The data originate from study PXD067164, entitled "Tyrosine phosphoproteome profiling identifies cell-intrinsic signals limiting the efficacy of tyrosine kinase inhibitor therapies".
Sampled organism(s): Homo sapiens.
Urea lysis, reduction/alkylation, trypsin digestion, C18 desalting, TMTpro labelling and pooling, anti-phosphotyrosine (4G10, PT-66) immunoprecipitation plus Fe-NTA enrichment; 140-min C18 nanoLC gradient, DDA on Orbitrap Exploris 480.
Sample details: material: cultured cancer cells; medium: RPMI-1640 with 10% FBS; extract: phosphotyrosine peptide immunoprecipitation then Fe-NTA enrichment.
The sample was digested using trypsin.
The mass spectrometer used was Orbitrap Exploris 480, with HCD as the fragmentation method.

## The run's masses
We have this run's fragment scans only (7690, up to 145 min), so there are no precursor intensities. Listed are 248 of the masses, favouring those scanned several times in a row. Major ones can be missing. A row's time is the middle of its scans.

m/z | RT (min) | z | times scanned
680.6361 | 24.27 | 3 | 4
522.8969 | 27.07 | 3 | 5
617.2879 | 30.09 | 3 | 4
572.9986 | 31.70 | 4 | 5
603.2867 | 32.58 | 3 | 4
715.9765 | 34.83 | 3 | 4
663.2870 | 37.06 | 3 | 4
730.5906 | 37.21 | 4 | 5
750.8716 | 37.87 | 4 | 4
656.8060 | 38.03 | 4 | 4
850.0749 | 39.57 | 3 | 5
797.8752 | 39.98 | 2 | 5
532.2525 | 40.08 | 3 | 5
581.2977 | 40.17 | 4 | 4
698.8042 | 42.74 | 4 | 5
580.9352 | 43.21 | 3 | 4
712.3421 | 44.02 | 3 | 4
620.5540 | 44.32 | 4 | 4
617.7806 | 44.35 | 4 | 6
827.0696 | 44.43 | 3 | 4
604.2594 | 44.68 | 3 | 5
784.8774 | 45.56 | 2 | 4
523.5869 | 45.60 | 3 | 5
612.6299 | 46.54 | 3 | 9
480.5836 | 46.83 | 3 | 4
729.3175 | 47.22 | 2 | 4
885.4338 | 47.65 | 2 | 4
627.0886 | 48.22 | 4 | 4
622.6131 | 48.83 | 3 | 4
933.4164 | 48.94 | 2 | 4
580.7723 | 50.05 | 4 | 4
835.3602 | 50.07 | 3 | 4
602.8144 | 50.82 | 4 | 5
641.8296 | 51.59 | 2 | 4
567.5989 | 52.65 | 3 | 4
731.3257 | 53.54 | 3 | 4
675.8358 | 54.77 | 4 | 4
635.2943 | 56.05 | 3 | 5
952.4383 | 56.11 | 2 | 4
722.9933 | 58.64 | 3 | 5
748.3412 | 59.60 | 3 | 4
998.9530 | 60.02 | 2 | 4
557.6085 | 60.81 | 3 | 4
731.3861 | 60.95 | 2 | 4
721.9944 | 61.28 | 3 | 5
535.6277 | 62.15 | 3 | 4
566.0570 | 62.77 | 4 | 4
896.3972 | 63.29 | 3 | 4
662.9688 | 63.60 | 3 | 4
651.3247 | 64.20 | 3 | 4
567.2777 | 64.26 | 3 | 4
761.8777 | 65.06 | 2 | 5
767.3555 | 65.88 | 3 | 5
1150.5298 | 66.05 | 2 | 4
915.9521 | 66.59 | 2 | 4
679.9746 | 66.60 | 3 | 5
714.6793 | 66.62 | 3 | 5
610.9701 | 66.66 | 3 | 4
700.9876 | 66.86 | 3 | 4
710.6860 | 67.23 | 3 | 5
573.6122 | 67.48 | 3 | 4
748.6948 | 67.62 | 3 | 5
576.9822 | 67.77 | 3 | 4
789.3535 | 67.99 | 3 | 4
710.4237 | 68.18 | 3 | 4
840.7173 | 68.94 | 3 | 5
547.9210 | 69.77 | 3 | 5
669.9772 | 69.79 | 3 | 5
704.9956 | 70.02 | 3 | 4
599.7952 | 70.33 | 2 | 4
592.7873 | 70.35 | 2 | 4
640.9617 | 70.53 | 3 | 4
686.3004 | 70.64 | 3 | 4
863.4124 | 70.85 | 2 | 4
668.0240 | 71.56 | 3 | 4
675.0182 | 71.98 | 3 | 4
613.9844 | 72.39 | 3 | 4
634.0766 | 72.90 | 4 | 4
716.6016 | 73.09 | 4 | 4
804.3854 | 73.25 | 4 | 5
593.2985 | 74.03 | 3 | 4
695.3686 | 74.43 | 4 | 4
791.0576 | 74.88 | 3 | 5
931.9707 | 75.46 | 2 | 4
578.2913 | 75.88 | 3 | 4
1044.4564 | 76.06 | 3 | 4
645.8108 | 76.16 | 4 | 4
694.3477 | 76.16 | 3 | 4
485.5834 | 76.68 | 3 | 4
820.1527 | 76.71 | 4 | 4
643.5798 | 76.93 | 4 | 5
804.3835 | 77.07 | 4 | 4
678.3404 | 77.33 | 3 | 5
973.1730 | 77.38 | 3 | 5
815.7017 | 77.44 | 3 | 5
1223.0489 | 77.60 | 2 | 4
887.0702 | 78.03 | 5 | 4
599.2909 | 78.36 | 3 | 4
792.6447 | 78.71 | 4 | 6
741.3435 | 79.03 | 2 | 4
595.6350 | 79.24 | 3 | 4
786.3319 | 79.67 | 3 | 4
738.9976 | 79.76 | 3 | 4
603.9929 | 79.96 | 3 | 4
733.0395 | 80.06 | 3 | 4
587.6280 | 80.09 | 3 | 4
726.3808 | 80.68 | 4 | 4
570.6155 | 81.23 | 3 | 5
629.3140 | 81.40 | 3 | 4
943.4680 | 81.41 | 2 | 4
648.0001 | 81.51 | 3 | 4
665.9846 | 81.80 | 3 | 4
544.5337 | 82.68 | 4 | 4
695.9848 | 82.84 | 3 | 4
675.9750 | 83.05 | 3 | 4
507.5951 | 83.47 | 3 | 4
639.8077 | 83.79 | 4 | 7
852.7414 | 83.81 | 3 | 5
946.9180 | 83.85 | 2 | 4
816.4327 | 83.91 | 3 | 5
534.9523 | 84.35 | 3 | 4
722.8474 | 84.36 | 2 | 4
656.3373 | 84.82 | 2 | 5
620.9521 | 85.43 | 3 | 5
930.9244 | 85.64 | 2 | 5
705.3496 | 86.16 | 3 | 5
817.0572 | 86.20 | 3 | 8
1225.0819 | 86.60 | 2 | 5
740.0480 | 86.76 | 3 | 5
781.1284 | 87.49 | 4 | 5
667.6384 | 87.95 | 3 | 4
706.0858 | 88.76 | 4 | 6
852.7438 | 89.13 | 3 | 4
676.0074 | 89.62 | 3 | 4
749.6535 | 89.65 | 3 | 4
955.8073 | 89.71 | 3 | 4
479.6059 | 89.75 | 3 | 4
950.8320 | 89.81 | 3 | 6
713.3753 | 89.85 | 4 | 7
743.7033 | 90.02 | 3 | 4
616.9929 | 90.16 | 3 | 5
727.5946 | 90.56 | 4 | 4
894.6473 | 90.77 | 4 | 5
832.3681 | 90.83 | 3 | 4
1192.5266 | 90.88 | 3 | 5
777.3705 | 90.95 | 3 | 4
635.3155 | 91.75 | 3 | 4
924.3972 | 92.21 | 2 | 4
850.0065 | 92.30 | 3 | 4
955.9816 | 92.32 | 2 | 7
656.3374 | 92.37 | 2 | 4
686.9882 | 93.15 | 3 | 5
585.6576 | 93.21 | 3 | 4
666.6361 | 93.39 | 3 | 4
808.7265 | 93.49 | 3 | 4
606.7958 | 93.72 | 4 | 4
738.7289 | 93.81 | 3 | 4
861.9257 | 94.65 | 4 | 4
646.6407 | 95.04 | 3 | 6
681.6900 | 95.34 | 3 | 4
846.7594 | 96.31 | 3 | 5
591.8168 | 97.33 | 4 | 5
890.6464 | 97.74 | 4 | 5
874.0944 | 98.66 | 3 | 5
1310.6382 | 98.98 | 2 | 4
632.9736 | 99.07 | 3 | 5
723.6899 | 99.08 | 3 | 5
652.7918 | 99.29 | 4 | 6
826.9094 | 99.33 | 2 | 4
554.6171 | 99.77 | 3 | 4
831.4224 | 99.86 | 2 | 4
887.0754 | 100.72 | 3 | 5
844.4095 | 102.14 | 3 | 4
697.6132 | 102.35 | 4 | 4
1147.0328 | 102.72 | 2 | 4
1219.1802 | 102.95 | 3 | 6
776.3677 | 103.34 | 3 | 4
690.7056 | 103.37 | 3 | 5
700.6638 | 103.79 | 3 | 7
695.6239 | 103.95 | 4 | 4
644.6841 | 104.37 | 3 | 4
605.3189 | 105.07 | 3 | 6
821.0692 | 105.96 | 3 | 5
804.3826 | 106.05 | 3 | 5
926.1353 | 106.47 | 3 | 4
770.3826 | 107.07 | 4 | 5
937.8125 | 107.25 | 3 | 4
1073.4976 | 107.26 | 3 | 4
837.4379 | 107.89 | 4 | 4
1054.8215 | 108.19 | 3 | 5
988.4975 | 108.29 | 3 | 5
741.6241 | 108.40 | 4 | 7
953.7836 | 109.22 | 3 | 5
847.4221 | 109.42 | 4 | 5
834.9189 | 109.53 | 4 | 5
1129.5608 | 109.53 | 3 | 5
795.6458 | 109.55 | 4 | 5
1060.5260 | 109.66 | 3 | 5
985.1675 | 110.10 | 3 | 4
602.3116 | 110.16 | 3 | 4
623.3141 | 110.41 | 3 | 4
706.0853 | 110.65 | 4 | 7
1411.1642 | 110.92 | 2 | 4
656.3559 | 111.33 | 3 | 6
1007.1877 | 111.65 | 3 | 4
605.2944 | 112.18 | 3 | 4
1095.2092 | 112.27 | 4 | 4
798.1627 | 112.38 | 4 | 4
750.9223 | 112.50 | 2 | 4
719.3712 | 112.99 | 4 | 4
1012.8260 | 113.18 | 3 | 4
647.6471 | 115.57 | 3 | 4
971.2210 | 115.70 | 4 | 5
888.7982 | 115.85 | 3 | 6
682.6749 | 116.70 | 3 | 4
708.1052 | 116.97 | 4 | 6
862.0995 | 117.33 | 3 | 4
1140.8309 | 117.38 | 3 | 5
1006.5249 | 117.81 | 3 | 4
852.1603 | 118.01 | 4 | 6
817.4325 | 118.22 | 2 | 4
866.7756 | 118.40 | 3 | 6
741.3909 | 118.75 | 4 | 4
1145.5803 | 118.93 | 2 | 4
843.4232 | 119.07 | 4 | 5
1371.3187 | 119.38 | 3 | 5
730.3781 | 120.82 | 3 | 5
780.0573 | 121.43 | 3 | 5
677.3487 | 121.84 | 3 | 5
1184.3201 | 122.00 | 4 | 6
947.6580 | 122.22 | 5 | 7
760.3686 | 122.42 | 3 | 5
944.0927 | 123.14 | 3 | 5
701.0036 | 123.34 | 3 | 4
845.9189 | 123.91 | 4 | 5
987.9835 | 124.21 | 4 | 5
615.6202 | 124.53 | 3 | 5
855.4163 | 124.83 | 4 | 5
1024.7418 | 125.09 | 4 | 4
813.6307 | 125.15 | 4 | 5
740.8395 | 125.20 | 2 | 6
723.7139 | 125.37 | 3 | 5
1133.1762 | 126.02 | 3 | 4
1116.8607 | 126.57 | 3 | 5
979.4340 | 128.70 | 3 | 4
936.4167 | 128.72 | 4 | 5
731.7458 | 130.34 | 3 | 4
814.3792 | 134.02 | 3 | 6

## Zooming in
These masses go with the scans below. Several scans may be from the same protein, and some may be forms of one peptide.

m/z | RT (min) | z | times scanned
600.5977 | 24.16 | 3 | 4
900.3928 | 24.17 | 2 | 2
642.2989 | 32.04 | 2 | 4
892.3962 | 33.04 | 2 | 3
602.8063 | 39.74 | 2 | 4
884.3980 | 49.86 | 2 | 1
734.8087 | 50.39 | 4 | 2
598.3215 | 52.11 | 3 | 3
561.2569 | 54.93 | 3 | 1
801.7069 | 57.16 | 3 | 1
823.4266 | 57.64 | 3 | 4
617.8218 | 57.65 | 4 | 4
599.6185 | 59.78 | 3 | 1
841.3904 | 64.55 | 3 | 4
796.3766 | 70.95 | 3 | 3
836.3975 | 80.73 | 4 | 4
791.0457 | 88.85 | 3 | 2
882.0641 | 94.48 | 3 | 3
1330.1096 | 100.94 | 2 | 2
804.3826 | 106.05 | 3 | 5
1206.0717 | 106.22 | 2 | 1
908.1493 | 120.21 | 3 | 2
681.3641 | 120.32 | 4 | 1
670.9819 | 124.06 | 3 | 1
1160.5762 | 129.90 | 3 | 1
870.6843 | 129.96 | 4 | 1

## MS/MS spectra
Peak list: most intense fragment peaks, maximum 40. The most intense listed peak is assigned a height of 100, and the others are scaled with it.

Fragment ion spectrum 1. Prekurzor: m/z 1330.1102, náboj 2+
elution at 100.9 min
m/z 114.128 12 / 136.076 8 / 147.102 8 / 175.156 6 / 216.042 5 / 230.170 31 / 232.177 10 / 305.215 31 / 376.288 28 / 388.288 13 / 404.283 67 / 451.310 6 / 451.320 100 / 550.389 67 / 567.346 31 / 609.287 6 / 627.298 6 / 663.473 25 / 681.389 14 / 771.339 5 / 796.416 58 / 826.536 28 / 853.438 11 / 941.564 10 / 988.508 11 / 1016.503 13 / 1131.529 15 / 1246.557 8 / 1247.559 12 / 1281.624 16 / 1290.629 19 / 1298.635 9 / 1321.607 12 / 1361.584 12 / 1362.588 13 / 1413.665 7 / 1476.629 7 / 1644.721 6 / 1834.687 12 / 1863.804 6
Candidate: [+304.2071]-VYNDGYDDDNY[+79.9663]DYIVK[+304.2071] (0.99)
Peak identities: 136.076: Y immonium; 216.042: Y(ph) immonium; 305.215: cleaved tag; 376.288: a1; 404.283: b1; 451.320: y1; 550.389: y2; 567.346: b2; 663.473: y3; 681.389: b3; 796.416: b4; 826.536: y4; 853.438: b5; 941.564: y5; 988.508: a6; 1016.503: b6; 1131.529: b7; 1246.557: b8; 1247.559: b8 M+1; 1298.635: y7; 1321.607: p-NH3++; 1361.584: b9; 1362.588: b9 M+1; 1413.665: y8; 1863.804: y12

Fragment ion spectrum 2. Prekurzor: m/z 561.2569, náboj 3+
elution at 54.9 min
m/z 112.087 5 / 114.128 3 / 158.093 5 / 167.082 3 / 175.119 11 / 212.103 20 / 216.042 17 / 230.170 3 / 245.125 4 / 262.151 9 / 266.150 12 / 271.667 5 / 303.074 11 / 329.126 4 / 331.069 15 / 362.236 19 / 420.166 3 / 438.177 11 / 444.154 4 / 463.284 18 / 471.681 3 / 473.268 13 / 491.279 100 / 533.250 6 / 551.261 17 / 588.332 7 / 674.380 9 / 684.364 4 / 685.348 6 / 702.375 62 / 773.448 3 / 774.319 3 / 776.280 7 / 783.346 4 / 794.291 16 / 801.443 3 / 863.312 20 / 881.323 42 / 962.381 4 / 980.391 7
Candidate: [+304.2071]-Y[+79.9663]ESSENEQRR (0.45); or [+304.2071]-YESS[+79.9663]ENEQRR (0.30); or [+304.2071]-YES[+79.9663]SENEQRR (0.15)
The peaks do not settle the modification site.
Peak identities (best match): 112.087: R-NH3 immonium; 158.093: y1-NH3; 175.119: y1; 216.042: Y(ph) immonium; 588.332: y4; 684.364: y5-H2O; 685.348: y5-NH3; 702.375: y5; 962.381: b5-H2O; 980.391: b5

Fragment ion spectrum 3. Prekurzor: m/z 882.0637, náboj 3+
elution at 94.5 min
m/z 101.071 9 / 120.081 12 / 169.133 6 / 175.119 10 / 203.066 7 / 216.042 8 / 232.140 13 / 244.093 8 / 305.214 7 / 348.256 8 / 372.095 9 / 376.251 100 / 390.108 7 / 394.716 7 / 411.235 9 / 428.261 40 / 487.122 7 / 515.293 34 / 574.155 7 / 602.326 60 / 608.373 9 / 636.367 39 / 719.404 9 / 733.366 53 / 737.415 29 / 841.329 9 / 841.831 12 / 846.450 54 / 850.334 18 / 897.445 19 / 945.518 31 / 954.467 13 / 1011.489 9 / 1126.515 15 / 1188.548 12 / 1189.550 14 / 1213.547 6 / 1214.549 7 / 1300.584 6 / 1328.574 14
Candidate: [+304.2071]-APYTC[+57.0215]GGDSDQY[+79.9663]VLMSSPVGR (0.99)
Peak identities: 101.071: Q immonium; 175.119: y1; 203.066: DS internal; 216.042: Y(ph) immonium; 232.140: y2; 244.093: DQ internal; 305.214: cleaved tag; 348.256: a1; 372.095: QY[+79.9663] internal; 376.251: b1; 390.108: C[+57.0215]GGD internal; 411.235: y4-NH3; 428.261: y4; 487.122: DQY[+79.9663] internal; 515.293: y5; 574.155: SDQY[+79.9663] internal; 602.326: y6; 608.373: a3; 636.367: b3; 719.404: b4-H2O; 733.366: y7; 737.415: b4; 846.450: y8; 897.445: b5; 945.518: y9; 954.467: b6; 1011.489: b7; 1126.515: b8; 1188.548: y10; 1189.550: y10 M+1; 1213.547: b9; 1214.549: b9 M+1; 1300.584: a10; 1328.574: b10

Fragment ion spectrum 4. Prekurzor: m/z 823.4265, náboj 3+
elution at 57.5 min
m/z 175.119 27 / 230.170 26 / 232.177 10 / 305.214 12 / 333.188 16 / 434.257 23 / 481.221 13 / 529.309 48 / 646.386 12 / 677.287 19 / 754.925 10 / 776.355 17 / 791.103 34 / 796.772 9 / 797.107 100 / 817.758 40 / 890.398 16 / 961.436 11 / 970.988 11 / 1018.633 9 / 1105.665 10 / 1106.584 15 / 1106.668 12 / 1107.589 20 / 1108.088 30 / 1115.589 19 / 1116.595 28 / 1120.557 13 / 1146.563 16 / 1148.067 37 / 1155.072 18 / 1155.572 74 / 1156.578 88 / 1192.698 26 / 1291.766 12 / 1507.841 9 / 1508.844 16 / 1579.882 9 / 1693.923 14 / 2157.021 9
Candidate: [+304.2071]-EY[+79.9663]VNASEVSSGK[+304.2071]PVSAR (0.99)
Peak identities: 175.119: y1; 305.214: cleaved tag; 333.188: y3; 434.257: b1; 529.309: y5; 646.386: y10++; 677.287: b2; 776.355: b3; 817.758: p-NH3+++; 890.398: b4; 961.436: b5; 1018.633: y7; 1105.665: y8; 1106.668: y8 M+1; 1192.698: y9; 1291.766: y10; 1507.841: y12; 1508.844: y12 M+1

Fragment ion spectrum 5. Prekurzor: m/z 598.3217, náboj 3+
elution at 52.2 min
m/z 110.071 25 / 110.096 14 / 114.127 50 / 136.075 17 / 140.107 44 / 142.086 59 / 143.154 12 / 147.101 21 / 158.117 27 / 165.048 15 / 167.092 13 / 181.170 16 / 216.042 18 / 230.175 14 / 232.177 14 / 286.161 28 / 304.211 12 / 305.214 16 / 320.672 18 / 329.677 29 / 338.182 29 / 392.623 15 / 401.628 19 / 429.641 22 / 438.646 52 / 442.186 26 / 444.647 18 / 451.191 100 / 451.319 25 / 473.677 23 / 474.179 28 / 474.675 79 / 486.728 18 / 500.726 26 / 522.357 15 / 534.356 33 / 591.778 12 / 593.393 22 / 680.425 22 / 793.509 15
Candidate: [+304.2071]-EHSY[+79.9663]VLSAAK[+304.2071] (0.98)
Peak identities: 110.071: H immonium; 136.075: Y immonium; 216.042: Y(ph) immonium; 286.161: b2++; 305.214: cleaved tag; 320.672: b3-H2O++; 329.677: b3++; 442.186: b4-H2O++; 451.191: b4++; 451.319: y1; 500.726: b5++; 522.357: y2; 591.778: b7-H2O++; 593.393: y3; 680.425: y4; 793.509: y5

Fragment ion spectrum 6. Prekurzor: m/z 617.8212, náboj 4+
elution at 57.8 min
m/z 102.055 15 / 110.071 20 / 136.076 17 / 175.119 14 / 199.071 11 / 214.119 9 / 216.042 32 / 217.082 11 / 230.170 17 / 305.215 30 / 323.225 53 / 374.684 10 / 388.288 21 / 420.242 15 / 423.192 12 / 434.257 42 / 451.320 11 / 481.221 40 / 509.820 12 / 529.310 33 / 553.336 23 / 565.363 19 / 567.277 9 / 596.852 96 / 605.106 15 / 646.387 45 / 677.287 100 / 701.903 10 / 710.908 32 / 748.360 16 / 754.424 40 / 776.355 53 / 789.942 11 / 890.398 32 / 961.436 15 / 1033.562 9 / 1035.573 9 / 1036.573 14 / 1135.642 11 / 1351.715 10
Same neutral mass as scan 4, in a different charge state and at about the same time. Recurring here: scan 4's b1, b2, b3, b4, b5, y1, y5 and y10++.
Candidate: [+304.2071]-EY[+79.9663]VNASEVSSGK[+304.2071]PVSAR (0.99)
Peak identities: 102.055: E immonium; 136.076: Y immonium; 175.119: y1; 199.071: SE-H2O internal; 214.119: VN internal; 216.042: Y(ph) immonium; 217.082: SE internal; 305.215: cleaved tag; 434.257: b1; 509.820: y7++; 529.310: y5; 553.336: y8++; 596.852: y9++; 646.387: y10++; 677.287: b2; 701.903: y11-H2O++; 710.908: y11++; 748.360: a3; 754.424: y12++; 776.355: b3; 789.942: y13++; 890.398: b4; 961.436: b5

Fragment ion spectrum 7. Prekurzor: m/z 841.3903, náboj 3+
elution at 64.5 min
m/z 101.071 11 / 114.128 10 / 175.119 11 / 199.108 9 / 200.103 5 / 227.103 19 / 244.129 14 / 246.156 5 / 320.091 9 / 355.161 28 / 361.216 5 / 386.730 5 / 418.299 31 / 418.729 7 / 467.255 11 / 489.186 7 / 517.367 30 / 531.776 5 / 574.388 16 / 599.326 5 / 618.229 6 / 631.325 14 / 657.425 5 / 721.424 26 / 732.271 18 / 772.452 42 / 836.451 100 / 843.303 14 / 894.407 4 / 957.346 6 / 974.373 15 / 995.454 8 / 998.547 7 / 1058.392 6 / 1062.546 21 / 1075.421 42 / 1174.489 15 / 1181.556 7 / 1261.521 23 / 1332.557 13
Candidate: [+304.2071]-LVGM[+15.9949]DPEQASVTNQNEY[+79.9663]AR (0.99)
Peak identities: 101.071: Q immonium; 175.119: y1; 199.108: PE-CO internal; 200.103: QA internal; 227.103: PE internal; 246.156: y2; 320.091: GM[+15.9949]D internal; 355.161: PEQ internal; 418.299: b1; 489.186: y3; 517.367: b2; 574.388: b3; 618.229: y4; 657.425: b4-CH4SO; 721.424: b4; 732.271: y5; 772.452: b5-CH4SO; 836.451: b5; 843.303: y6-NH3; 957.346: y7-NH3; 974.373: y7; 998.547: b7-CH4SO; 1058.392: y8-NH3; 1062.546: b7; 1075.421: y8; 1174.489: y9; 1261.521: y10; 1332.557: y11

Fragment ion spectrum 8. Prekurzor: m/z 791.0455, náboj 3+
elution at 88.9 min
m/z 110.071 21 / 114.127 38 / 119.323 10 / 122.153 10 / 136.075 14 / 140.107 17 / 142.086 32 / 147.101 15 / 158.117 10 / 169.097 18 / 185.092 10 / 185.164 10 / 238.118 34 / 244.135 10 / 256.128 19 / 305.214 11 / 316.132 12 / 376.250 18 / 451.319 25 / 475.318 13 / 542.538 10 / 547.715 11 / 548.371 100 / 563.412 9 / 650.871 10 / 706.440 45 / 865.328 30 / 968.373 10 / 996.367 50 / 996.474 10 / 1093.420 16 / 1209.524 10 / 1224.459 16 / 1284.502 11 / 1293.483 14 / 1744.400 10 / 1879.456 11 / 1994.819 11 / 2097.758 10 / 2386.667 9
Candidate: [+304.2071]-SDDY[+79.9663]MPMSPASVSAPK[+304.2071] (0.90)
Peak identities: 136.075: Y immonium; 169.097: PA internal; 185.092: SP internal; 238.118: SPA-H2O internal; 256.128: SPA internal; 305.214: cleaved tag; 316.132: PMS internal; 451.319: y1; 548.371: y2; 706.440: y4; 865.328: b4; 968.373: a5; 996.367: b5; 1093.420: b6; 1224.459: b7; 1293.483: b8-H2O

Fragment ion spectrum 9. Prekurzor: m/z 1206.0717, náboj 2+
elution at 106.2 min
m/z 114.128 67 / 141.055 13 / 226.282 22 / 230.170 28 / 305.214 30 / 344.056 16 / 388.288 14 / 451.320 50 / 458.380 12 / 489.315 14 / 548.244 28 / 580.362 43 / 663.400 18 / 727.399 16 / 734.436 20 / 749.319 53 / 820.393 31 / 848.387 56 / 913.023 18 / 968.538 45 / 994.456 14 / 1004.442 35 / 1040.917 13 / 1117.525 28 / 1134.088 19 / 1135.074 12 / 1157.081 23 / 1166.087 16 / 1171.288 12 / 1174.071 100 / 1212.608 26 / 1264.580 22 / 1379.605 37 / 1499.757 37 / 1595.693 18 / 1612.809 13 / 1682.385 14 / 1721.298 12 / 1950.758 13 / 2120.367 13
Candidate: [+304.2071]-Y[+79.9663]SNVSSIEDSFAM[+15.9949]EK[+304.2071] (0.99)
Peak identities: 305.214: cleaved tag; 451.320: y1; 548.244: b1; 580.362: y2; 663.400: y3-CH4SO; 727.399: y3; 734.436: y4-CH4SO; 749.319: b3; 820.393: a4; 848.387: b4; 968.538: y6-CH4SO; 1004.442: b6-H2O; 1117.525: b7-H2O; 1157.081: p-H3PO4++; 1174.071: p-CH4SO++; 1212.608: y8-CH4SO; 1264.580: b8; 1379.605: b9; 1499.757: y11-CH4SO; 1595.693: b11-H2O

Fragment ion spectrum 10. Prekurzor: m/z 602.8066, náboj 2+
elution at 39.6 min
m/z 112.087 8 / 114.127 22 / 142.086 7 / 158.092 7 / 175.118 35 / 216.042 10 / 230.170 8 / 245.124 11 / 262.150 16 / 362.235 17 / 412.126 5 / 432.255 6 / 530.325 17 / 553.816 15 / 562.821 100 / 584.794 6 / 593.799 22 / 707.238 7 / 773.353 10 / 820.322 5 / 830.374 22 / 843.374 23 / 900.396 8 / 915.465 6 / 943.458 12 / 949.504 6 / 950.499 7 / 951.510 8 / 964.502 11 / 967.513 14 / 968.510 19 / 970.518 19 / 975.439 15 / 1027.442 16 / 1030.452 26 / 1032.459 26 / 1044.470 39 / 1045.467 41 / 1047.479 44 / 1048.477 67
Candidate: [+304.2071]-GPAY[+79.9663]GLSR (0.99)
Peak identities: 112.087: R-NH3 immonium; 158.092: y1-NH3; 175.118: y1; 216.042: Y(ph) immonium; 245.124: y2-NH3; 262.150: y2; 362.235: b1; 412.126: PAY[+79.9663] internal; 432.255: y4; 530.325: b3; 553.816: p-H3PO4++; 593.799: p-H2O++; 773.353: b4; 830.374: b5; 843.374: y7; 915.465: a6; 943.458: b6

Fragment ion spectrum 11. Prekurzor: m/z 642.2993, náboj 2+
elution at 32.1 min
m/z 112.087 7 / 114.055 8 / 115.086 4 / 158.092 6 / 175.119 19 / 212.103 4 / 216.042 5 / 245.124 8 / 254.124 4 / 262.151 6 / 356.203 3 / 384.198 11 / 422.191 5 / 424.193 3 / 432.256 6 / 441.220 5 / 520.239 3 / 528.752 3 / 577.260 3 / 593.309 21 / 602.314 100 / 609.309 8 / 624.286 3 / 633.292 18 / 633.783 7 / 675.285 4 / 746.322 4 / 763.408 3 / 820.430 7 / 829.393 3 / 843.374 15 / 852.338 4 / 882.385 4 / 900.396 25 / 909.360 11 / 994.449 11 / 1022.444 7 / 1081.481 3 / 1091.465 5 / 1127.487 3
Compared with scan 10, this peptide measures about 78.99 Da heavier. Shared peaks include scan 10's y1, y2, y4 and y7. Moved by the same mass: that scan's b1 to 441.220 (b4 here), b3 to 609.309 (b6 here), b4 to 852.338 (b7 here), b5 to 909.360 (b8 here), b6 to 1022.444 (b9 here).
Candidate: [+42.0106]-ANRGPAY[+79.9663]GLSR (0.99)
Peak identities: 112.087: R-NH3 immonium; 114.055: b1; 158.092: y1-NH3; 175.119: y1; 216.042: Y(ph) immonium; 245.124: y2-NH3; 262.151: y2; 356.203: a3; 384.198: b3; 422.191: y7++; 424.193: b4-NH3; 432.256: y4; 441.220: b4; 520.239: y9-NH3++; 528.752: y9++; 577.260: y10-NH3++; 593.309: p-H3PO4++; 609.309: b6; 633.292: p-H2O++; 633.783: p-NH3++; 675.285: y5; 746.322: y6; 843.374: y7; 852.338: b7; 882.385: y8-H2O; 900.396: y8; 909.360: b8; 994.449: a9; 1022.444: b9; 1091.465: b10-H2O

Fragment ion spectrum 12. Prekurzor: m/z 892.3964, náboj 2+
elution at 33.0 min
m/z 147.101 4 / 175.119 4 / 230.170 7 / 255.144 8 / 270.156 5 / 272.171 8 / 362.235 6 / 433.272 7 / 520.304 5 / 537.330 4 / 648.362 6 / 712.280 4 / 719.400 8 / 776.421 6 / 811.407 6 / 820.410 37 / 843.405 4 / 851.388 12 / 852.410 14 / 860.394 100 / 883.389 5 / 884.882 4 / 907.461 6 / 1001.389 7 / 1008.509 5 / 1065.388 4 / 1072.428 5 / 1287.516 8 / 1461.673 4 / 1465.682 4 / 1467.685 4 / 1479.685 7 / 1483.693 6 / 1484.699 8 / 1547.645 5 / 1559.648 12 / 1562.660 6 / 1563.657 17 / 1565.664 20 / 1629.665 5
Candidate: [+304.2071]-GASQAGMTGY[+79.9663]GM[+15.9949]PR (0.98)
Peak identities: 175.119: y1; 255.144: y2-NH3; 272.171: y2; 362.235: b1; 433.272: b2; 520.304: b3; 648.362: b4; 712.280: y6-CH4SO; 719.400: b5; 776.421: b6; 843.405: p-H3PO4++; 860.394: p-CH4SO++; 883.389: p-H2O++; 907.461: b7; 1001.389: y9-CH4SO; 1008.509: b8; 1065.388: y9; 1072.428: y10-CH4SO; 1287.516: y12-CH4SO

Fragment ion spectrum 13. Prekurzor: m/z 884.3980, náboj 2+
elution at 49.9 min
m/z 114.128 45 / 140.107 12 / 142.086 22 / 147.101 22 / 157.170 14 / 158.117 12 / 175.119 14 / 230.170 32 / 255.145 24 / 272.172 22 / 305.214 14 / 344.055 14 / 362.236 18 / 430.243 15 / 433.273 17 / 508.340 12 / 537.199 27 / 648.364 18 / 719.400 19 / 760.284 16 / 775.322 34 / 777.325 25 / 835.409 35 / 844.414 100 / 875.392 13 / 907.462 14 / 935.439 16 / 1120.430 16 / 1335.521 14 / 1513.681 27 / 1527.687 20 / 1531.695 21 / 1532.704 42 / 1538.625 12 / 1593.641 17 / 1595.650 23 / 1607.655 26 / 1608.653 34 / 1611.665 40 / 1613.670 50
Relative to scan 12, the neutral mass is about 16.00 Da lighter. Recurring here: scan 12's b1, b2, b4, b5, b7, y1 and y2.
Candidate: [+304.2071]-GASQAGMTGY[+79.9663]GMPR (0.99)
Peak identities: 175.119: y1; 255.145: y2-NH3; 272.172: y2; 305.214: cleaved tag; 362.236: b1; 433.273: b2; 648.364: b4; 719.400: b5; 760.284: y6; 835.409: p-H3PO4++; 875.392: p-H2O++; 907.462: b7; 1120.430: y10; 1335.521: y12

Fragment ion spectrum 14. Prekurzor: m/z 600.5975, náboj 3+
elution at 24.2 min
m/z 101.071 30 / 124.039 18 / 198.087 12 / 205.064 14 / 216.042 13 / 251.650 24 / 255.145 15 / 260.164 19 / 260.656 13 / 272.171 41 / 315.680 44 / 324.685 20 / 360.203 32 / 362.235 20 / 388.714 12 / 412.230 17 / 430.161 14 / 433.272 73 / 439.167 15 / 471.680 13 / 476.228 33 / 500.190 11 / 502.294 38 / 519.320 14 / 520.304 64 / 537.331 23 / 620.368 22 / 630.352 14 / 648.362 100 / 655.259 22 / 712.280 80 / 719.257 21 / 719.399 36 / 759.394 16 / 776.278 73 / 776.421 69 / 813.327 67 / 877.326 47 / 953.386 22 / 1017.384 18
Relative to scan 12, the neutral mass is about 15.99 Da heavier. Recurring here: that scan's b1, b2, b3, b4, b5, b6 and y2.
Candidate: [+304.2071]-GASQAGM[+15.9949]TGY[+79.9663]GM[+15.9949]PR (0.99)
Peak identities: 101.071: Q immonium; 205.064: GM[+15.9949] internal; 216.042: Y(ph) immonium; 255.145: y2-NH3; 272.171: y2; 362.235: b1; 412.230: y4-CH4SO; 430.161: y7-H2O++; 433.272: b2; 439.167: y7++; 476.228: y4; 502.294: b3-H2O; 520.304: b3; 620.368: a4; 630.352: b4-H2O; 648.362: b4; 655.259: y5-CH4SO; 712.280: y6-CH4SO; 719.257: y5; 719.399: b5; 759.394: b6-NH3; 776.278: y6; 776.421: b6; 813.327: y7-CH4SO; 877.326: y7; 1017.384: y9-CH4SO

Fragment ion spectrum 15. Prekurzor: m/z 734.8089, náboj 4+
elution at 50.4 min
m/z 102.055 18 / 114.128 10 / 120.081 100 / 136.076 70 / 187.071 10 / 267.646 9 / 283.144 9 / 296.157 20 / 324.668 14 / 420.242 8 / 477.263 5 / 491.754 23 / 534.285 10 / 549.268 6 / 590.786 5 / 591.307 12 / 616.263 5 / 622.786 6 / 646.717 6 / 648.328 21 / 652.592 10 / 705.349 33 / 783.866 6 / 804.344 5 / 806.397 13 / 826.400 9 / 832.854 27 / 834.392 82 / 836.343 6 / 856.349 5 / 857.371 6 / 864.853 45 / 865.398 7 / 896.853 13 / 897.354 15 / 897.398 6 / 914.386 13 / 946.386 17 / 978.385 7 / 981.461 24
Candidate: [+304.2071]-DGGGGGEFYGY[+79.9663]M[+15.9949]TM[+15.9949]DRPLSHC[+57.0215]GR (0.85); or [+304.2071]-DGGGGGEFYGYM[+15.9949]T[+79.9663]M[+15.9949]DRPLSHC[+57.0215]GR (0.10); or [+304.2071]-DGGGGGEFY[+79.9663]GYM[+15.9949]TM[+15.9949]DRPLSHC[+57.0215]GR (0.05)
The peaks do not settle the modification site.
Peak identities (best match): 102.055: E immonium; 120.081: F immonium; 136.076: Y immonium; 187.071: GE internal; 420.242: b1; 477.263: b2; 491.754: y8++; 534.285: b3; 549.268: y9++; 590.786: y10-CH4SO++; 591.307: b4; 616.263: y5; 622.786: y10++; 648.328: b5; 652.592: y15+++; 705.349: b6; 806.397: a7; 826.400: y7; 834.392: b7; 864.853: y14-CH4SO++; 896.853: y14++; 897.354: y14++ M+1; 946.386: y15-CH4SO++; 978.385: y15++; 981.461: b8

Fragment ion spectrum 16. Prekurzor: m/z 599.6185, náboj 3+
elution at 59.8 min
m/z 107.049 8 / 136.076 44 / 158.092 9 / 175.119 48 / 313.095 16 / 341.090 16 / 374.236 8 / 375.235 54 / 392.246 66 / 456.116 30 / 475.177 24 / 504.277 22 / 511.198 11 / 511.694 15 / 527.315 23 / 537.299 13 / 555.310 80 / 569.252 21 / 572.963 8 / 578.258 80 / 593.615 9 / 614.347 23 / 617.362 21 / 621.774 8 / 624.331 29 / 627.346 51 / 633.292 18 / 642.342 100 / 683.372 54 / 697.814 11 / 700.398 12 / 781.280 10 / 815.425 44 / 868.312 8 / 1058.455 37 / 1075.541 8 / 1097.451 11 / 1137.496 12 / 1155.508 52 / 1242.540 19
Candidate: [+304.2071]-SHSRSSERS[+79.9663]SHR (0.40); or [+304.2071]-SHSRSSERSS[+79.9663]HR (0.20); or [+304.2071]-SHS[+79.9663]RSSERSSHR (0.10); or [+304.2071]-SHSRS[+79.9663]SERSSHR (0.05)
The peaks do not settle the modification site.
Peak identities (best match): 158.092: y1-NH3; 175.119: y1; 392.246: b1; 593.615: p-H2O+++; 624.331: y5-H3PO4; 1075.541: b7

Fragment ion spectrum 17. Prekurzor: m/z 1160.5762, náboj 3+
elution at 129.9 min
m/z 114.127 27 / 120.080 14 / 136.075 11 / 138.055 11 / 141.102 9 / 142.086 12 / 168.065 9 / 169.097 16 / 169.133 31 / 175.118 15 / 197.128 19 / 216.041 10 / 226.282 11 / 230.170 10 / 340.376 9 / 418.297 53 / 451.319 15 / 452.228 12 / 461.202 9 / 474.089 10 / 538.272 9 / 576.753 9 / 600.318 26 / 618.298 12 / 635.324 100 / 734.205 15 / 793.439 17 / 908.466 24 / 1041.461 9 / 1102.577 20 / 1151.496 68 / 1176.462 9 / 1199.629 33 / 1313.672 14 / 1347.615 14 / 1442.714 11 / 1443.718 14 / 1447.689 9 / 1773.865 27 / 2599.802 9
Candidate: [+304.2071]-IPYDDY[+79.9663]PVVFLPAYENPPAWIPPHER (0.99)
Peak identities: 120.080: F immonium; 136.075: Y immonium; 141.102: PA-CO internal; 169.097: PA internal; 169.133: PV-CO internal; 175.118: y1; 197.128: PV internal; 216.041: Y(ph) immonium; 418.297: b1; 452.228: PPAW internal; 461.202: PAYE internal; 474.089: DDY[+79.9663] internal; 538.272: y4; 600.318: y10++; 618.298: y5-NH3; 635.324: y5; 734.205: PYDDY[+79.9663] internal; 793.439: b4; 908.466: b5; 1102.577: y9; 1151.496: b6; 1199.629: y10; 1313.672: y11; 1347.615: b8; 1442.714: y12; 1443.718: y12 M+1; 1773.865: y15

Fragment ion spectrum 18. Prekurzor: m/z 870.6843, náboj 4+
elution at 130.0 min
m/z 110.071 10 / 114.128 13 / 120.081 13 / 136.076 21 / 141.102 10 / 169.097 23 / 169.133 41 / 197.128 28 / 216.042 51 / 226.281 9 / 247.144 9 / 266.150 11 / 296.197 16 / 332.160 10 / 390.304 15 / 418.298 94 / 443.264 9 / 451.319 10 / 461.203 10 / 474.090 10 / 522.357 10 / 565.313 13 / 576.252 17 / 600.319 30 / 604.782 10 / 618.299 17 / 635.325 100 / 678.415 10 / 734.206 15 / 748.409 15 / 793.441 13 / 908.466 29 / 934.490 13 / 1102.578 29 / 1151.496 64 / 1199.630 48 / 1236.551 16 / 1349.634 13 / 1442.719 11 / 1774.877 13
The same neutral mass as scan 17, at another charge and at about the same time. Recurring here: that scan's b4, b5, b6, y5, y9, y10, y10++ and y12.
Candidate: [+304.2071]-IPYDDY[+79.9663]PVVFLPAYENPPAWIPPHER (0.90)
Peak identities: 110.071: H immonium; 120.081: F immonium; 136.076: Y immonium; 141.102: PA-CO internal; 169.097: PA internal; 169.133: PV-CO internal; 197.128: PV internal; 216.042: Y(ph) immonium; 247.144: VF internal; 266.150: PPA internal; 296.197: PVV internal; 332.160: PAY internal; 390.304: a1; 418.298: b1; 443.264: PVVF internal; 461.203: PAYE internal; 474.090: DDY[+79.9663] internal; 565.313: PPAWI internal; 600.319: y10++; 618.299: y5-NH3; 635.325: y5; 678.415: b3; 734.206: PYDDY[+79.9663] internal; 748.409: y6; 793.441: b4; 908.466: b5; 934.490: y7; 1102.578: y9; 1151.496: b6; 1199.630: y10; 1442.719: y12

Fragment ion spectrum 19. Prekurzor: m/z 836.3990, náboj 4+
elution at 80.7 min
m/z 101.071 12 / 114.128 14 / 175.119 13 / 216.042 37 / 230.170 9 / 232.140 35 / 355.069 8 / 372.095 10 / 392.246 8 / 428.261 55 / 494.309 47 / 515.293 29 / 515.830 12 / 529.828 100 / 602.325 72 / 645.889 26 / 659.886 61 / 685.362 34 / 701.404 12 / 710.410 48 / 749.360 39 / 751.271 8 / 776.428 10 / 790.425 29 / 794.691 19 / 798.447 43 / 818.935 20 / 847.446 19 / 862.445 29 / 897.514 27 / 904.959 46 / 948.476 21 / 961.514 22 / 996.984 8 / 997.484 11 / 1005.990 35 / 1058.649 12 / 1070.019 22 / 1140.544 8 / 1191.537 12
Against scan 3, the neutral mass is about 698.40 Da heavier. The peaks in common include scan 3's y1, y2, y4, y5 and y6.
Candidate: [+304.2071]-SYK[+304.2071]APYTC[+57.0215]GGDSDQY[+79.9663]VLM[+15.9949]SSPVGR (0.99)
Peak identities: 101.071: Q immonium; 175.119: y1; 216.042: Y(ph) immonium; 232.140: y2; 372.095: QY[+79.9663] internal; 392.246: b1; 428.261: y4; 494.309: b3++; 515.293: y5; 529.828: b4++; 602.325: y6; 659.886: b6++; 685.362: y7-CH4SO; 701.404: b7-H2O++; 710.410: b7++; 749.360: y7; 790.425: b8++; 798.447: y8-CH4SO; 818.935: b9++; 847.446: b10++; 862.445: y8; 897.514: y9-CH4SO; 904.959: b11++; 948.476: b12++; 961.514: y9; 996.984: b13-H2O++; 997.484: b13-NH3++; 1005.990: b13++; 1058.649: b4; 1070.019: b14++; 1140.544: y10-CH4SO; 1191.537: b15++

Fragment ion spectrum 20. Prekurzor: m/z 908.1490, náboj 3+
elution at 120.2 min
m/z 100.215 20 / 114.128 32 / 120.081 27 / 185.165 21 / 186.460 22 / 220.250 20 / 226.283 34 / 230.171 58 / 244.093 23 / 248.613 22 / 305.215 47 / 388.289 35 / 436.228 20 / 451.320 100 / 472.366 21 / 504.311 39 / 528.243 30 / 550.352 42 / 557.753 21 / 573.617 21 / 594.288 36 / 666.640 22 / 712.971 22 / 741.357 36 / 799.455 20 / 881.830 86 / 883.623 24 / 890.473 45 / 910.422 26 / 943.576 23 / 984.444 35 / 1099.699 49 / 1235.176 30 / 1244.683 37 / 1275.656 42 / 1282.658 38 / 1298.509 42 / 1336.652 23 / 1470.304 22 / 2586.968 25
Candidate: [+304.2071]-C[+57.0215]EFQDAY[+79.9663]VLLSEK[+304.2071]K[+304.2071] (0.99)
Peak identities: 120.081: F immonium; 305.215: cleaved tag; 451.320: y1; 550.352: y4++; 594.288: b2; 712.971: y7++; 741.357: b3; 883.623: y2; 984.444: b5; 1099.699: y4; 1298.509: b7

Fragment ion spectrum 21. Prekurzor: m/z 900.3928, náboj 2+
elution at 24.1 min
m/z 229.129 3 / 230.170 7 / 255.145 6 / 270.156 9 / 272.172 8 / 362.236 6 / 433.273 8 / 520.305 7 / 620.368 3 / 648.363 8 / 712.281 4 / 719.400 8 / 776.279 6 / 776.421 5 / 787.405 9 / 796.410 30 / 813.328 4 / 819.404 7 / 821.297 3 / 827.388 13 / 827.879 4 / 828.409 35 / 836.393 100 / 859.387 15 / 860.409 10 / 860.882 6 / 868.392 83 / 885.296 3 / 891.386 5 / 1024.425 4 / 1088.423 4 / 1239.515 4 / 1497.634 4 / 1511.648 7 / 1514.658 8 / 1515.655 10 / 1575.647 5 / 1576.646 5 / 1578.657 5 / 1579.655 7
The same neutral mass as scan 14, in a different charge state and at about the same time. Shared peaks include scan 14's b1, b2, b3, b4, b5, b6, y2 and y6.
Candidate: [+304.2071]-GASQAGM[+15.9949]TGY[+79.9663]GM[+15.9949]PR (0.90)
Peak identities: 255.145: y2-NH3; 272.172: y2; 362.236: b1; 433.273: b2; 520.305: b3; 620.368: a4; 648.363: b4; 712.281: y6-CH4SO; 719.400: b5; 776.279: y6; 776.421: b6; 813.328: y7-CH4SO; 868.392: p-CH4SO++; 891.386: p-H2O++; 1088.423: y10-CH4SO

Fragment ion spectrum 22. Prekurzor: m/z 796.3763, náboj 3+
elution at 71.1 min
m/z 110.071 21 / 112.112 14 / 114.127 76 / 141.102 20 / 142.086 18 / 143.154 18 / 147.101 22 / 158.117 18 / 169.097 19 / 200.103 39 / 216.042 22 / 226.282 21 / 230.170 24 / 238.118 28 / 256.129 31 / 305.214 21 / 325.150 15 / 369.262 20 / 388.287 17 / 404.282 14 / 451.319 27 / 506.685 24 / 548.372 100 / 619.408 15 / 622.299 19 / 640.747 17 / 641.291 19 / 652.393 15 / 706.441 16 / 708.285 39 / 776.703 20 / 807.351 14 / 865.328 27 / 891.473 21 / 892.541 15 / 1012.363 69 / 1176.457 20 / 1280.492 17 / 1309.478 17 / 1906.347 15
Compared with scan 8, the neutral mass is about 15.99 Da heavier. The peaks in common include that scan's b4, y1, y2 and y4. Shifted by that mass: scan 8's b5 to 1012.363.
Candidate: [+304.2071]-SDDY[+79.9663]M[+15.9949]PMSPASVSAPK[+304.2071] (0.99)
Peak identities: 216.042: Y(ph) immonium; 238.118: SPA-H2O internal; 256.129: SPA internal; 305.214: cleaved tag; 451.319: y1; 548.372: y2; 619.408: y3; 622.299: b3; 706.441: y4; 865.328: b4; 892.541: y6; 1012.363: b5; 1176.457: b7-CH4SO; 1309.478: b8-H2O

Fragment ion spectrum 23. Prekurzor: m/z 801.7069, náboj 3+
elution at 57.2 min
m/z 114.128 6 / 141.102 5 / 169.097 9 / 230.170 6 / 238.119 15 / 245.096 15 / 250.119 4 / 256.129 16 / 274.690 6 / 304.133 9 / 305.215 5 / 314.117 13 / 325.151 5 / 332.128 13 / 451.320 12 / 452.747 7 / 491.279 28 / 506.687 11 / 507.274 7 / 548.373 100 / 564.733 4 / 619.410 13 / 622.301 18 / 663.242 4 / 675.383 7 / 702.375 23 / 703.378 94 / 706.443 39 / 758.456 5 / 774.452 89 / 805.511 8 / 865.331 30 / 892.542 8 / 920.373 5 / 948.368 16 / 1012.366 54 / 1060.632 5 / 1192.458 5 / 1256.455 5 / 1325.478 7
Compared with scan 22, this peptide measures about 15.99 Da heavier. Shared peaks include that scan's b3, b4, b5, y1, y2, y3, y4 and y6.
Candidate: [+304.2071]-SDDY[+79.9663]M[+15.9949]PM[+15.9949]SPASVSAPK[+304.2071] (0.99)
Peak identities: 141.102: PA-CO internal; 169.097: PA internal; 238.119: SPA-H2O internal; 245.096: M[+15.9949]P internal; 256.129: SPA internal; 274.690: y2++; 305.215: cleaved tag; 314.117: PM[+15.9949]S-H2O internal; 332.128: PM[+15.9949]S internal; 451.320: y1; 507.274: b2; 548.373: y2; 619.410: y3; 622.301: b3; 706.443: y4; 805.511: y5; 865.331: b4; 892.542: y6; 948.368: b5-CH4SO; 1012.366: b5; 1060.632: y8; 1192.458: b7-CH4SO; 1256.455: b7; 1325.478: b8-H2O

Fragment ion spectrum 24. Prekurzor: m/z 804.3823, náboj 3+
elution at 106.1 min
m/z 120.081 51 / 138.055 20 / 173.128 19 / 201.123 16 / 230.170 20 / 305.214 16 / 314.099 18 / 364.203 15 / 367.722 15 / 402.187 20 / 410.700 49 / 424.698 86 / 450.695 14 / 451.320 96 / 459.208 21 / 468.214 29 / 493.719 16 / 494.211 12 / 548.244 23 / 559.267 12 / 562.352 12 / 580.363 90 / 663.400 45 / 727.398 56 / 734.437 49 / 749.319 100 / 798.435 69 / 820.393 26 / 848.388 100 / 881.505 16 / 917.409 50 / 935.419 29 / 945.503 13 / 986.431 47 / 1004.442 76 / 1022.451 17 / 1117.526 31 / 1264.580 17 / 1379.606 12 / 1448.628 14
The same neutral mass as scan 9, in a different charge state and at about the same time. The peaks in common include scan 9's b1, b3, b4, b8, b9, y1, y2 and y3.
Candidate: [+304.2071]-Y[+79.9663]SNVSSIEDSFAM[+15.9949]EK[+304.2071] (0.99)
Peak identities: 120.081: F immonium; 173.128: SI-CO internal; 201.123: SI internal; 305.214: cleaved tag; 364.203: y3++; 451.320: y1; 548.244: b1; 562.352: y2-H2O; 580.363: y2; 663.400: y3-CH4SO; 727.398: y3; 734.437: y4-CH4SO; 749.319: b3; 798.435: y4; 820.393: a4; 848.388: b4; 881.505: y5-CH4SO; 917.409: b5-H2O; 935.419: b5; 945.503: y5; 1004.442: b6-H2O; 1022.451: b6; 1117.526: b7-H2O; 1264.580: b8; 1379.606: b9; 1448.628: b10-H2O

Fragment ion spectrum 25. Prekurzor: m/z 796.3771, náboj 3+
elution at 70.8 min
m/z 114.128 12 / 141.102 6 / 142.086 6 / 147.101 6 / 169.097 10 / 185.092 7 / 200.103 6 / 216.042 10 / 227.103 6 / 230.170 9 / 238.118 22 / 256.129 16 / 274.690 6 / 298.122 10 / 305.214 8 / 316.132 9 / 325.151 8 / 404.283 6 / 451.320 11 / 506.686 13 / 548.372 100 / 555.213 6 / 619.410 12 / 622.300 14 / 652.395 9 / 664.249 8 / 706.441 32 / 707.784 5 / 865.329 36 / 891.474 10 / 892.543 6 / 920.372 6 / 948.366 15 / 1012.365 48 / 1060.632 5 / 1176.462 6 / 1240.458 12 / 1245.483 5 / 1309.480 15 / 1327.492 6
The same precursor as scan 22 and at about the same time. The peaks in common include that scan's b3, b4, b5, y1, y2, y3, y4 and y6.
Candidate: [+304.2071]-SDDY[+79.9663]M[+15.9949]PMSPASVSAPK[+304.2071] (0.99)
Peak identities: 141.102: PA-CO internal; 169.097: PA internal; 185.092: SP internal; 216.042: Y(ph) immonium; 238.118: SPA-H2O internal; 256.129: SPA internal; 274.690: y2++; 298.122: PMS-H2O internal; 305.214: cleaved tag; 316.132: PMS internal; 451.320: y1; 548.372: y2; 619.410: y3; 622.300: b3; 706.441: y4; 865.329: b4; 892.543: y6; 948.366: b5-CH4SO; 1012.365: b5; 1060.632: y8; 1176.462: b7-CH4SO; 1240.458: b7; 1309.480: b8-H2O; 1327.492: b8

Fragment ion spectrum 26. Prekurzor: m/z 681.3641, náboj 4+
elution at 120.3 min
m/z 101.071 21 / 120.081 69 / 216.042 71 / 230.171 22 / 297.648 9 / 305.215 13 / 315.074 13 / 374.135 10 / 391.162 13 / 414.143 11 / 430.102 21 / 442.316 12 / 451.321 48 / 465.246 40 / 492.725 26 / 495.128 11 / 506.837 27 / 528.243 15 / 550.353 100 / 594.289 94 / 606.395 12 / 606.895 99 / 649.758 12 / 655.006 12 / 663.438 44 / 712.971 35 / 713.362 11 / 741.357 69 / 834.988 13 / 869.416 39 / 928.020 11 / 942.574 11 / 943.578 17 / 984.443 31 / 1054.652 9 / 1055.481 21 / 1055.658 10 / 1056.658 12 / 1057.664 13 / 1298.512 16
Same neutral mass as scan 20, at another charge and at about the same time. Shared peaks include that scan's b2, b3, b5, b7, y1, y4++ and y7++.
Candidate: [+304.2071]-C[+57.0215]EFQDAY[+79.9663]VLLSEK[+304.2071]K[+304.2071] (0.99)
Peak identities: 101.071: Q immonium; 120.081: F immonium; 216.042: Y(ph) immonium; 305.215: cleaved tag; 315.074: AY[+79.9663] internal; 391.162: FQD internal; 414.143: AY[+79.9663]V internal; 430.102: DAY[+79.9663] internal; 442.316: y2++; 451.321: y1; 465.246: b1; 506.837: y3++; 550.353: y4++; 594.289: b2; 606.895: y5++; 663.438: y6++; 712.971: y7++; 713.362: a3; 741.357: b3; 869.416: b4; 984.443: b5; 1055.481: b6; 1298.512: b7

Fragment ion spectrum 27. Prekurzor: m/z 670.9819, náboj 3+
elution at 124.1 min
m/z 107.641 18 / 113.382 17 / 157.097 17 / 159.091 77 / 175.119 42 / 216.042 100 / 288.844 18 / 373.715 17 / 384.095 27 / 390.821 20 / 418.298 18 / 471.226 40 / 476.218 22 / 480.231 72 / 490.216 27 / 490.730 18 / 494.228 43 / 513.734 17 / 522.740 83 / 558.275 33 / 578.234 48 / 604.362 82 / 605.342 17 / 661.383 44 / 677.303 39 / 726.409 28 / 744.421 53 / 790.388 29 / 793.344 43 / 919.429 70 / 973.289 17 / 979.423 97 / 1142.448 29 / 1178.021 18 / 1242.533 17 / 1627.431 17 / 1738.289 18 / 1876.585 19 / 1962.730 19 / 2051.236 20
Candidate: [+304.2071]-TSY[+79.9663]GWIEIVGC[+57.0215]ADR (0.99)
Peak identities: 159.091: W immonium; 175.119: y1; 216.042: Y(ph) immonium; 578.234: y5; 677.303: y6; 790.388: y7; 793.344: b4; 919.429: y8; 979.423: b5

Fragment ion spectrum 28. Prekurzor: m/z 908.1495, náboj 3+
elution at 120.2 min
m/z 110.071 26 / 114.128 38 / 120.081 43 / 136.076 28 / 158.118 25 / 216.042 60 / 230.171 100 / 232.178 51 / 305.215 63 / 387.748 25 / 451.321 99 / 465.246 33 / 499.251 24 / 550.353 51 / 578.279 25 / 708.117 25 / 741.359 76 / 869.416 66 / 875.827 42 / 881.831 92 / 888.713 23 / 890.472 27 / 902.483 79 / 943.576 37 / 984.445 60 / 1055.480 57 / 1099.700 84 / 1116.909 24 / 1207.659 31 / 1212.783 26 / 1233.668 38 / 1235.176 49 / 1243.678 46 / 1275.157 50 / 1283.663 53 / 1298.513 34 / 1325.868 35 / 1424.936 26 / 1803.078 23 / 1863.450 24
The same neutral mass as scan 26, at another charge and at about the same time. Shared peaks include that scan's b1, b3, b4, b5, b6, b7, y1 and y4++.
Candidate: [+304.2071]-C[+57.0215]EFQDAY[+79.9663]VLLSEK[+304.2071]K[+304.2071] (0.99)
Peak identities: 120.081: F immonium; 136.076: Y immonium; 216.042: Y(ph) immonium; 305.215: cleaved tag; 451.321: y1; 465.246: b1; 550.353: y4++; 741.359: b3; 869.416: b4; 902.483: p-NH3+++; 984.445: b5; 1055.480: b6; 1099.700: y4; 1212.783: y5; 1298.513: b7; 1325.868: y6; 1424.936: y7

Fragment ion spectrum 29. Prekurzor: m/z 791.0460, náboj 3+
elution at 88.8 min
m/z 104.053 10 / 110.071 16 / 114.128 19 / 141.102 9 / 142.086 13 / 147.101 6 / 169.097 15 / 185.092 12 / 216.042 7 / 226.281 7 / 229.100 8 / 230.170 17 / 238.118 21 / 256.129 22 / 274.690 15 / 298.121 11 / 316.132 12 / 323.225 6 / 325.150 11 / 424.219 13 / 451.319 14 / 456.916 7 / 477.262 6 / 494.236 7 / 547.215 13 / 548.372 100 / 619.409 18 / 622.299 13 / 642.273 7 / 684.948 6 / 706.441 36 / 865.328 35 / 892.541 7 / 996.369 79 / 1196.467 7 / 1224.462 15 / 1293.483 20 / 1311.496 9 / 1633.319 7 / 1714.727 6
Same precursor as scan 8 and at about the same time. The peaks in common include that scan's b4, b5, b7, y1, y2 and y4.
Candidate: [+304.2071]-SDDY[+79.9663]MPMSPASVSAPK[+304.2071] (0.99)
Peak identities: 104.053: M immonium; 141.102: PA-CO internal; 169.097: PA internal; 185.092: SP internal; 216.042: Y(ph) immonium; 229.100: MP internal; 238.118: SPA-H2O internal; 256.129: SPA internal; 274.690: y2++; 298.121: PMS-H2O internal; 316.132: PMS internal; 451.319: y1; 548.372: y2; 619.409: y3; 622.299: b3; 706.441: y4; 865.328: b4; 892.541: y6; 996.369: b5; 1196.467: a7; 1224.462: b7; 1293.483: b8-H2O; 1311.496: b8

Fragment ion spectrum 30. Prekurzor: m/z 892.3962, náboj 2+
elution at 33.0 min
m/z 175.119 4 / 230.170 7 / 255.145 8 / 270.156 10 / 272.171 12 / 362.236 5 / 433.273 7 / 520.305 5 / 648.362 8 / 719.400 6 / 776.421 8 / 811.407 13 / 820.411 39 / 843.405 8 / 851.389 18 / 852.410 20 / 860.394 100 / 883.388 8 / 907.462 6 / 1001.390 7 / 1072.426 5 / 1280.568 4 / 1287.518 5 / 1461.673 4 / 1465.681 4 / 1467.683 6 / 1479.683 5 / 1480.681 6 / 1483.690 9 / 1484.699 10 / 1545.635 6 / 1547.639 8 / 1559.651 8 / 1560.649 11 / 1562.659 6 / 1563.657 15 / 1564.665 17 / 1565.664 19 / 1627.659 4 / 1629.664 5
Same precursor as scan 12 and at about the same time. Shared peaks include scan 12's b2, b3, b4, b5, b6, b7, y1 and y2.
Candidate: [+304.2071]-GASQAGMTGY[+79.9663]GM[+15.9949]PR (0.85); or [+304.2071]-GASQAGM[+15.9949]TGY[+79.9663]GMPR (0.10); or [+304.2071]-GASQAGMT[+79.9663]GYGM[+15.9949]PR (0.05)
The peaks do not settle the modification site.
Peak identities (best match): 175.119: y1; 255.145: y2-NH3; 272.171: y2; 362.236: b1; 433.273: b2; 520.305: b3; 648.362: b4; 719.400: b5; 776.421: b6; 843.405: p-H3PO4++; 860.394: p-CH4SO++; 883.388: p-H2O++; 907.462: b7; 1001.390: y9-CH4SO; 1072.426: y10-CH4SO; 1287.518: y12-CH4SO

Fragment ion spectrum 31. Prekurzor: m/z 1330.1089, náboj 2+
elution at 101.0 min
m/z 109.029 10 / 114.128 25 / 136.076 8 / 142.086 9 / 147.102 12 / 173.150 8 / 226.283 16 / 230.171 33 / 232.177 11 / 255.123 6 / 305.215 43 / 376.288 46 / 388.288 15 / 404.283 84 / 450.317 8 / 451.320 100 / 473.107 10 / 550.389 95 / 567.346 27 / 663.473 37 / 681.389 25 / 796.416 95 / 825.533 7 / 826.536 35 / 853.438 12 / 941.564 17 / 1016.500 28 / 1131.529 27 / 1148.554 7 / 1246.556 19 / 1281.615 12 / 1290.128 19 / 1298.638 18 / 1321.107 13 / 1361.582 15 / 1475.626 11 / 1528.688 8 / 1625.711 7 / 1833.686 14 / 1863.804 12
The same precursor as scan 1 and at about the same time. Shared peaks include that scan's b9, y1, y2, y3, y4, y5, y7 and y12.
Candidate: [+304.2071]-VYNDGYDDDNY[+79.9663]DYIVK[+304.2071] (0.99)
Peak identities: 136.076: Y immonium; 305.215: cleaved tag; 376.288: a1; 404.283: b1; 451.320: y1; 473.107: DNY[+79.9663] internal; 550.389: y2; 567.346: b2; 663.473: y3; 681.389: b3; 796.416: b4; 826.536: y4; 853.438: b5; 941.564: y5; 1016.500: b6; 1131.529: b7; 1246.556: b8; 1281.615: y7-NH3; 1298.638: y7; 1321.107: p-H2O++; 1361.582: b9; 1475.626: b10; 1528.688: y9; 1625.711: y10-H2O; 1833.686: b12; 1863.804: y12

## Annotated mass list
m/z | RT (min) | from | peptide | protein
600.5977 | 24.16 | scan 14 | [+304.2071]-GASQAGM[+15.9949]TGY[+79.9663]GM[+15.9949]PR | TAGLN2 (or a close relative)
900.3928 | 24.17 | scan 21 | [+304.2071]-GASQAGM[+15.9949]TGY[+79.9663]GM[+15.9949]PR | TAGLN2 (or a close relative)
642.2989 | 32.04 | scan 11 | [+42.0106]-ANRGPAY[+79.9663]GLSR | TAGLN2
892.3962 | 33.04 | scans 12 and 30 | [+304.2071]-GASQAGMTGY[+79.9663]GM[+15.9949]PR | TAGLN2 (or a close relative)
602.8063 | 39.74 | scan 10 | [+304.2071]-GPAY[+79.9663]GLSR | TAGLN2
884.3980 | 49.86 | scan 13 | [+304.2071]-GASQAGMTGY[+79.9663]GMPR | TAGLN2 (or a close relative)
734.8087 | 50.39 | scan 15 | [+304.2071]-DGGGGGEFYGY[+79.9663]M[+15.9949]TM[+15.9949]DRPLSHC[+57.0215]GR (site uncertain) | IRS2
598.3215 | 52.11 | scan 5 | [+304.2071]-EHSY[+79.9663]VLSAAK[+304.2071] | ZNF185
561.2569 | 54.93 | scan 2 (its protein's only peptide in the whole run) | [+304.2071]-Y[+79.9663]ESSENEQRR (site uncertain) | PYHIN1 (rests on one peptide)
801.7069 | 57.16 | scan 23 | [+304.2071]-SDDY[+79.9663]M[+15.9949]PM[+15.9949]SPASVSAPK[+304.2071] | IRS2
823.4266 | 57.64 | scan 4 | [+304.2071]-EY[+79.9663]VNASEVSSGK[+304.2071]PVSAR | ZNF185
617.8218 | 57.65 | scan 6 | [+304.2071]-EY[+79.9663]VNASEVSSGK[+304.2071]PVSAR | ZNF185
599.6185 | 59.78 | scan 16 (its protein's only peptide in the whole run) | [+304.2071]-SHSRSSERS[+79.9663]SHR (only a guess) | RSRC1, if the peptide is right (rests on one peptide)
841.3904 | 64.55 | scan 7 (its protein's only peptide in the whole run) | [+304.2071]-LVGM[+15.9949]DPEQASVTNQNEY[+79.9663]AR | ZDHHC20 (rests on one peptide)
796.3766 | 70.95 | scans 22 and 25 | [+304.2071]-SDDY[+79.9663]M[+15.9949]PMSPASVSAPK[+304.2071] | IRS2
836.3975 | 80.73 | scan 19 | [+304.2071]-SYK[+304.2071]APYTC[+57.0215]GGDSDQY[+79.9663]VLM[+15.9949]SSPVGR | IRS2
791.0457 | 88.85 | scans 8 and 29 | [+304.2071]-SDDY[+79.9663]MPMSPASVSAPK[+304.2071] | IRS2
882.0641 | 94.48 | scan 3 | [+304.2071]-APYTC[+57.0215]GGDSDQY[+79.9663]VLMSSPVGR | IRS2
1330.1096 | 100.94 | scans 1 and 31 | [+304.2071]-VYNDGYDDDNY[+79.9663]DYIVK[+304.2071] | DYRK1A
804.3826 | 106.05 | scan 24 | [+304.2071]-Y[+79.9663]SNVSSIEDSFAM[+15.9949]EK[+304.2071] | ZNF185
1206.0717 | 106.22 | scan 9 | [+304.2071]-Y[+79.9663]SNVSSIEDSFAM[+15.9949]EK[+304.2071] | ZNF185
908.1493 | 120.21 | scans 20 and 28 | [+304.2071]-C[+57.0215]EFQDAY[+79.9663]VLLSEK[+304.2071]K[+304.2071] | HSPD1
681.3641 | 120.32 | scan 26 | [+304.2071]-C[+57.0215]EFQDAY[+79.9663]VLLSEK[+304.2071]K[+304.2071] | HSPD1
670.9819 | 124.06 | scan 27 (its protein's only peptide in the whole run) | [+304.2071]-TSY[+79.9663]GWIEIVGC[+57.0215]ADR | GARS1 (rests on one peptide)
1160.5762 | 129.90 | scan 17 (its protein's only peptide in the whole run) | [+304.2071]-IPYDDY[+79.9663]PVVFLPAYENPPAWIPPHER | PDZD11 (rests on one peptide)
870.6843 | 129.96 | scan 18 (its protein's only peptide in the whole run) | [+304.2071]-IPYDDY[+79.9663]PVVFLPAYENPPAWIPPHER | PDZD11 (rests on one peptide)

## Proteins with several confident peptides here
- Scans 3, 8, 15, 19, 22, 23, 25 and 29: 4 peptides of Insulin receptor substrate 2 (IRS2, Q9Y4H2). These scans cover residues 532-554, 672-687 and 809-832 of its 1338 residues.
- Scans 4, 5, 6, 9 and 24: 3 peptides of Zinc finger protein 185 (ZNF185, O15231). These scans cover residues 192-201 and 580-611 of its 689 residues.
- Scans 10, 11, 12, 13, 14, 21 and 30: 3 peptides of Transgelin-2 (TAGLN2, P37802). These scans cover residues 2-12 and 183-196 of its 199 residues. 1 of the peptides could also come from a close relative.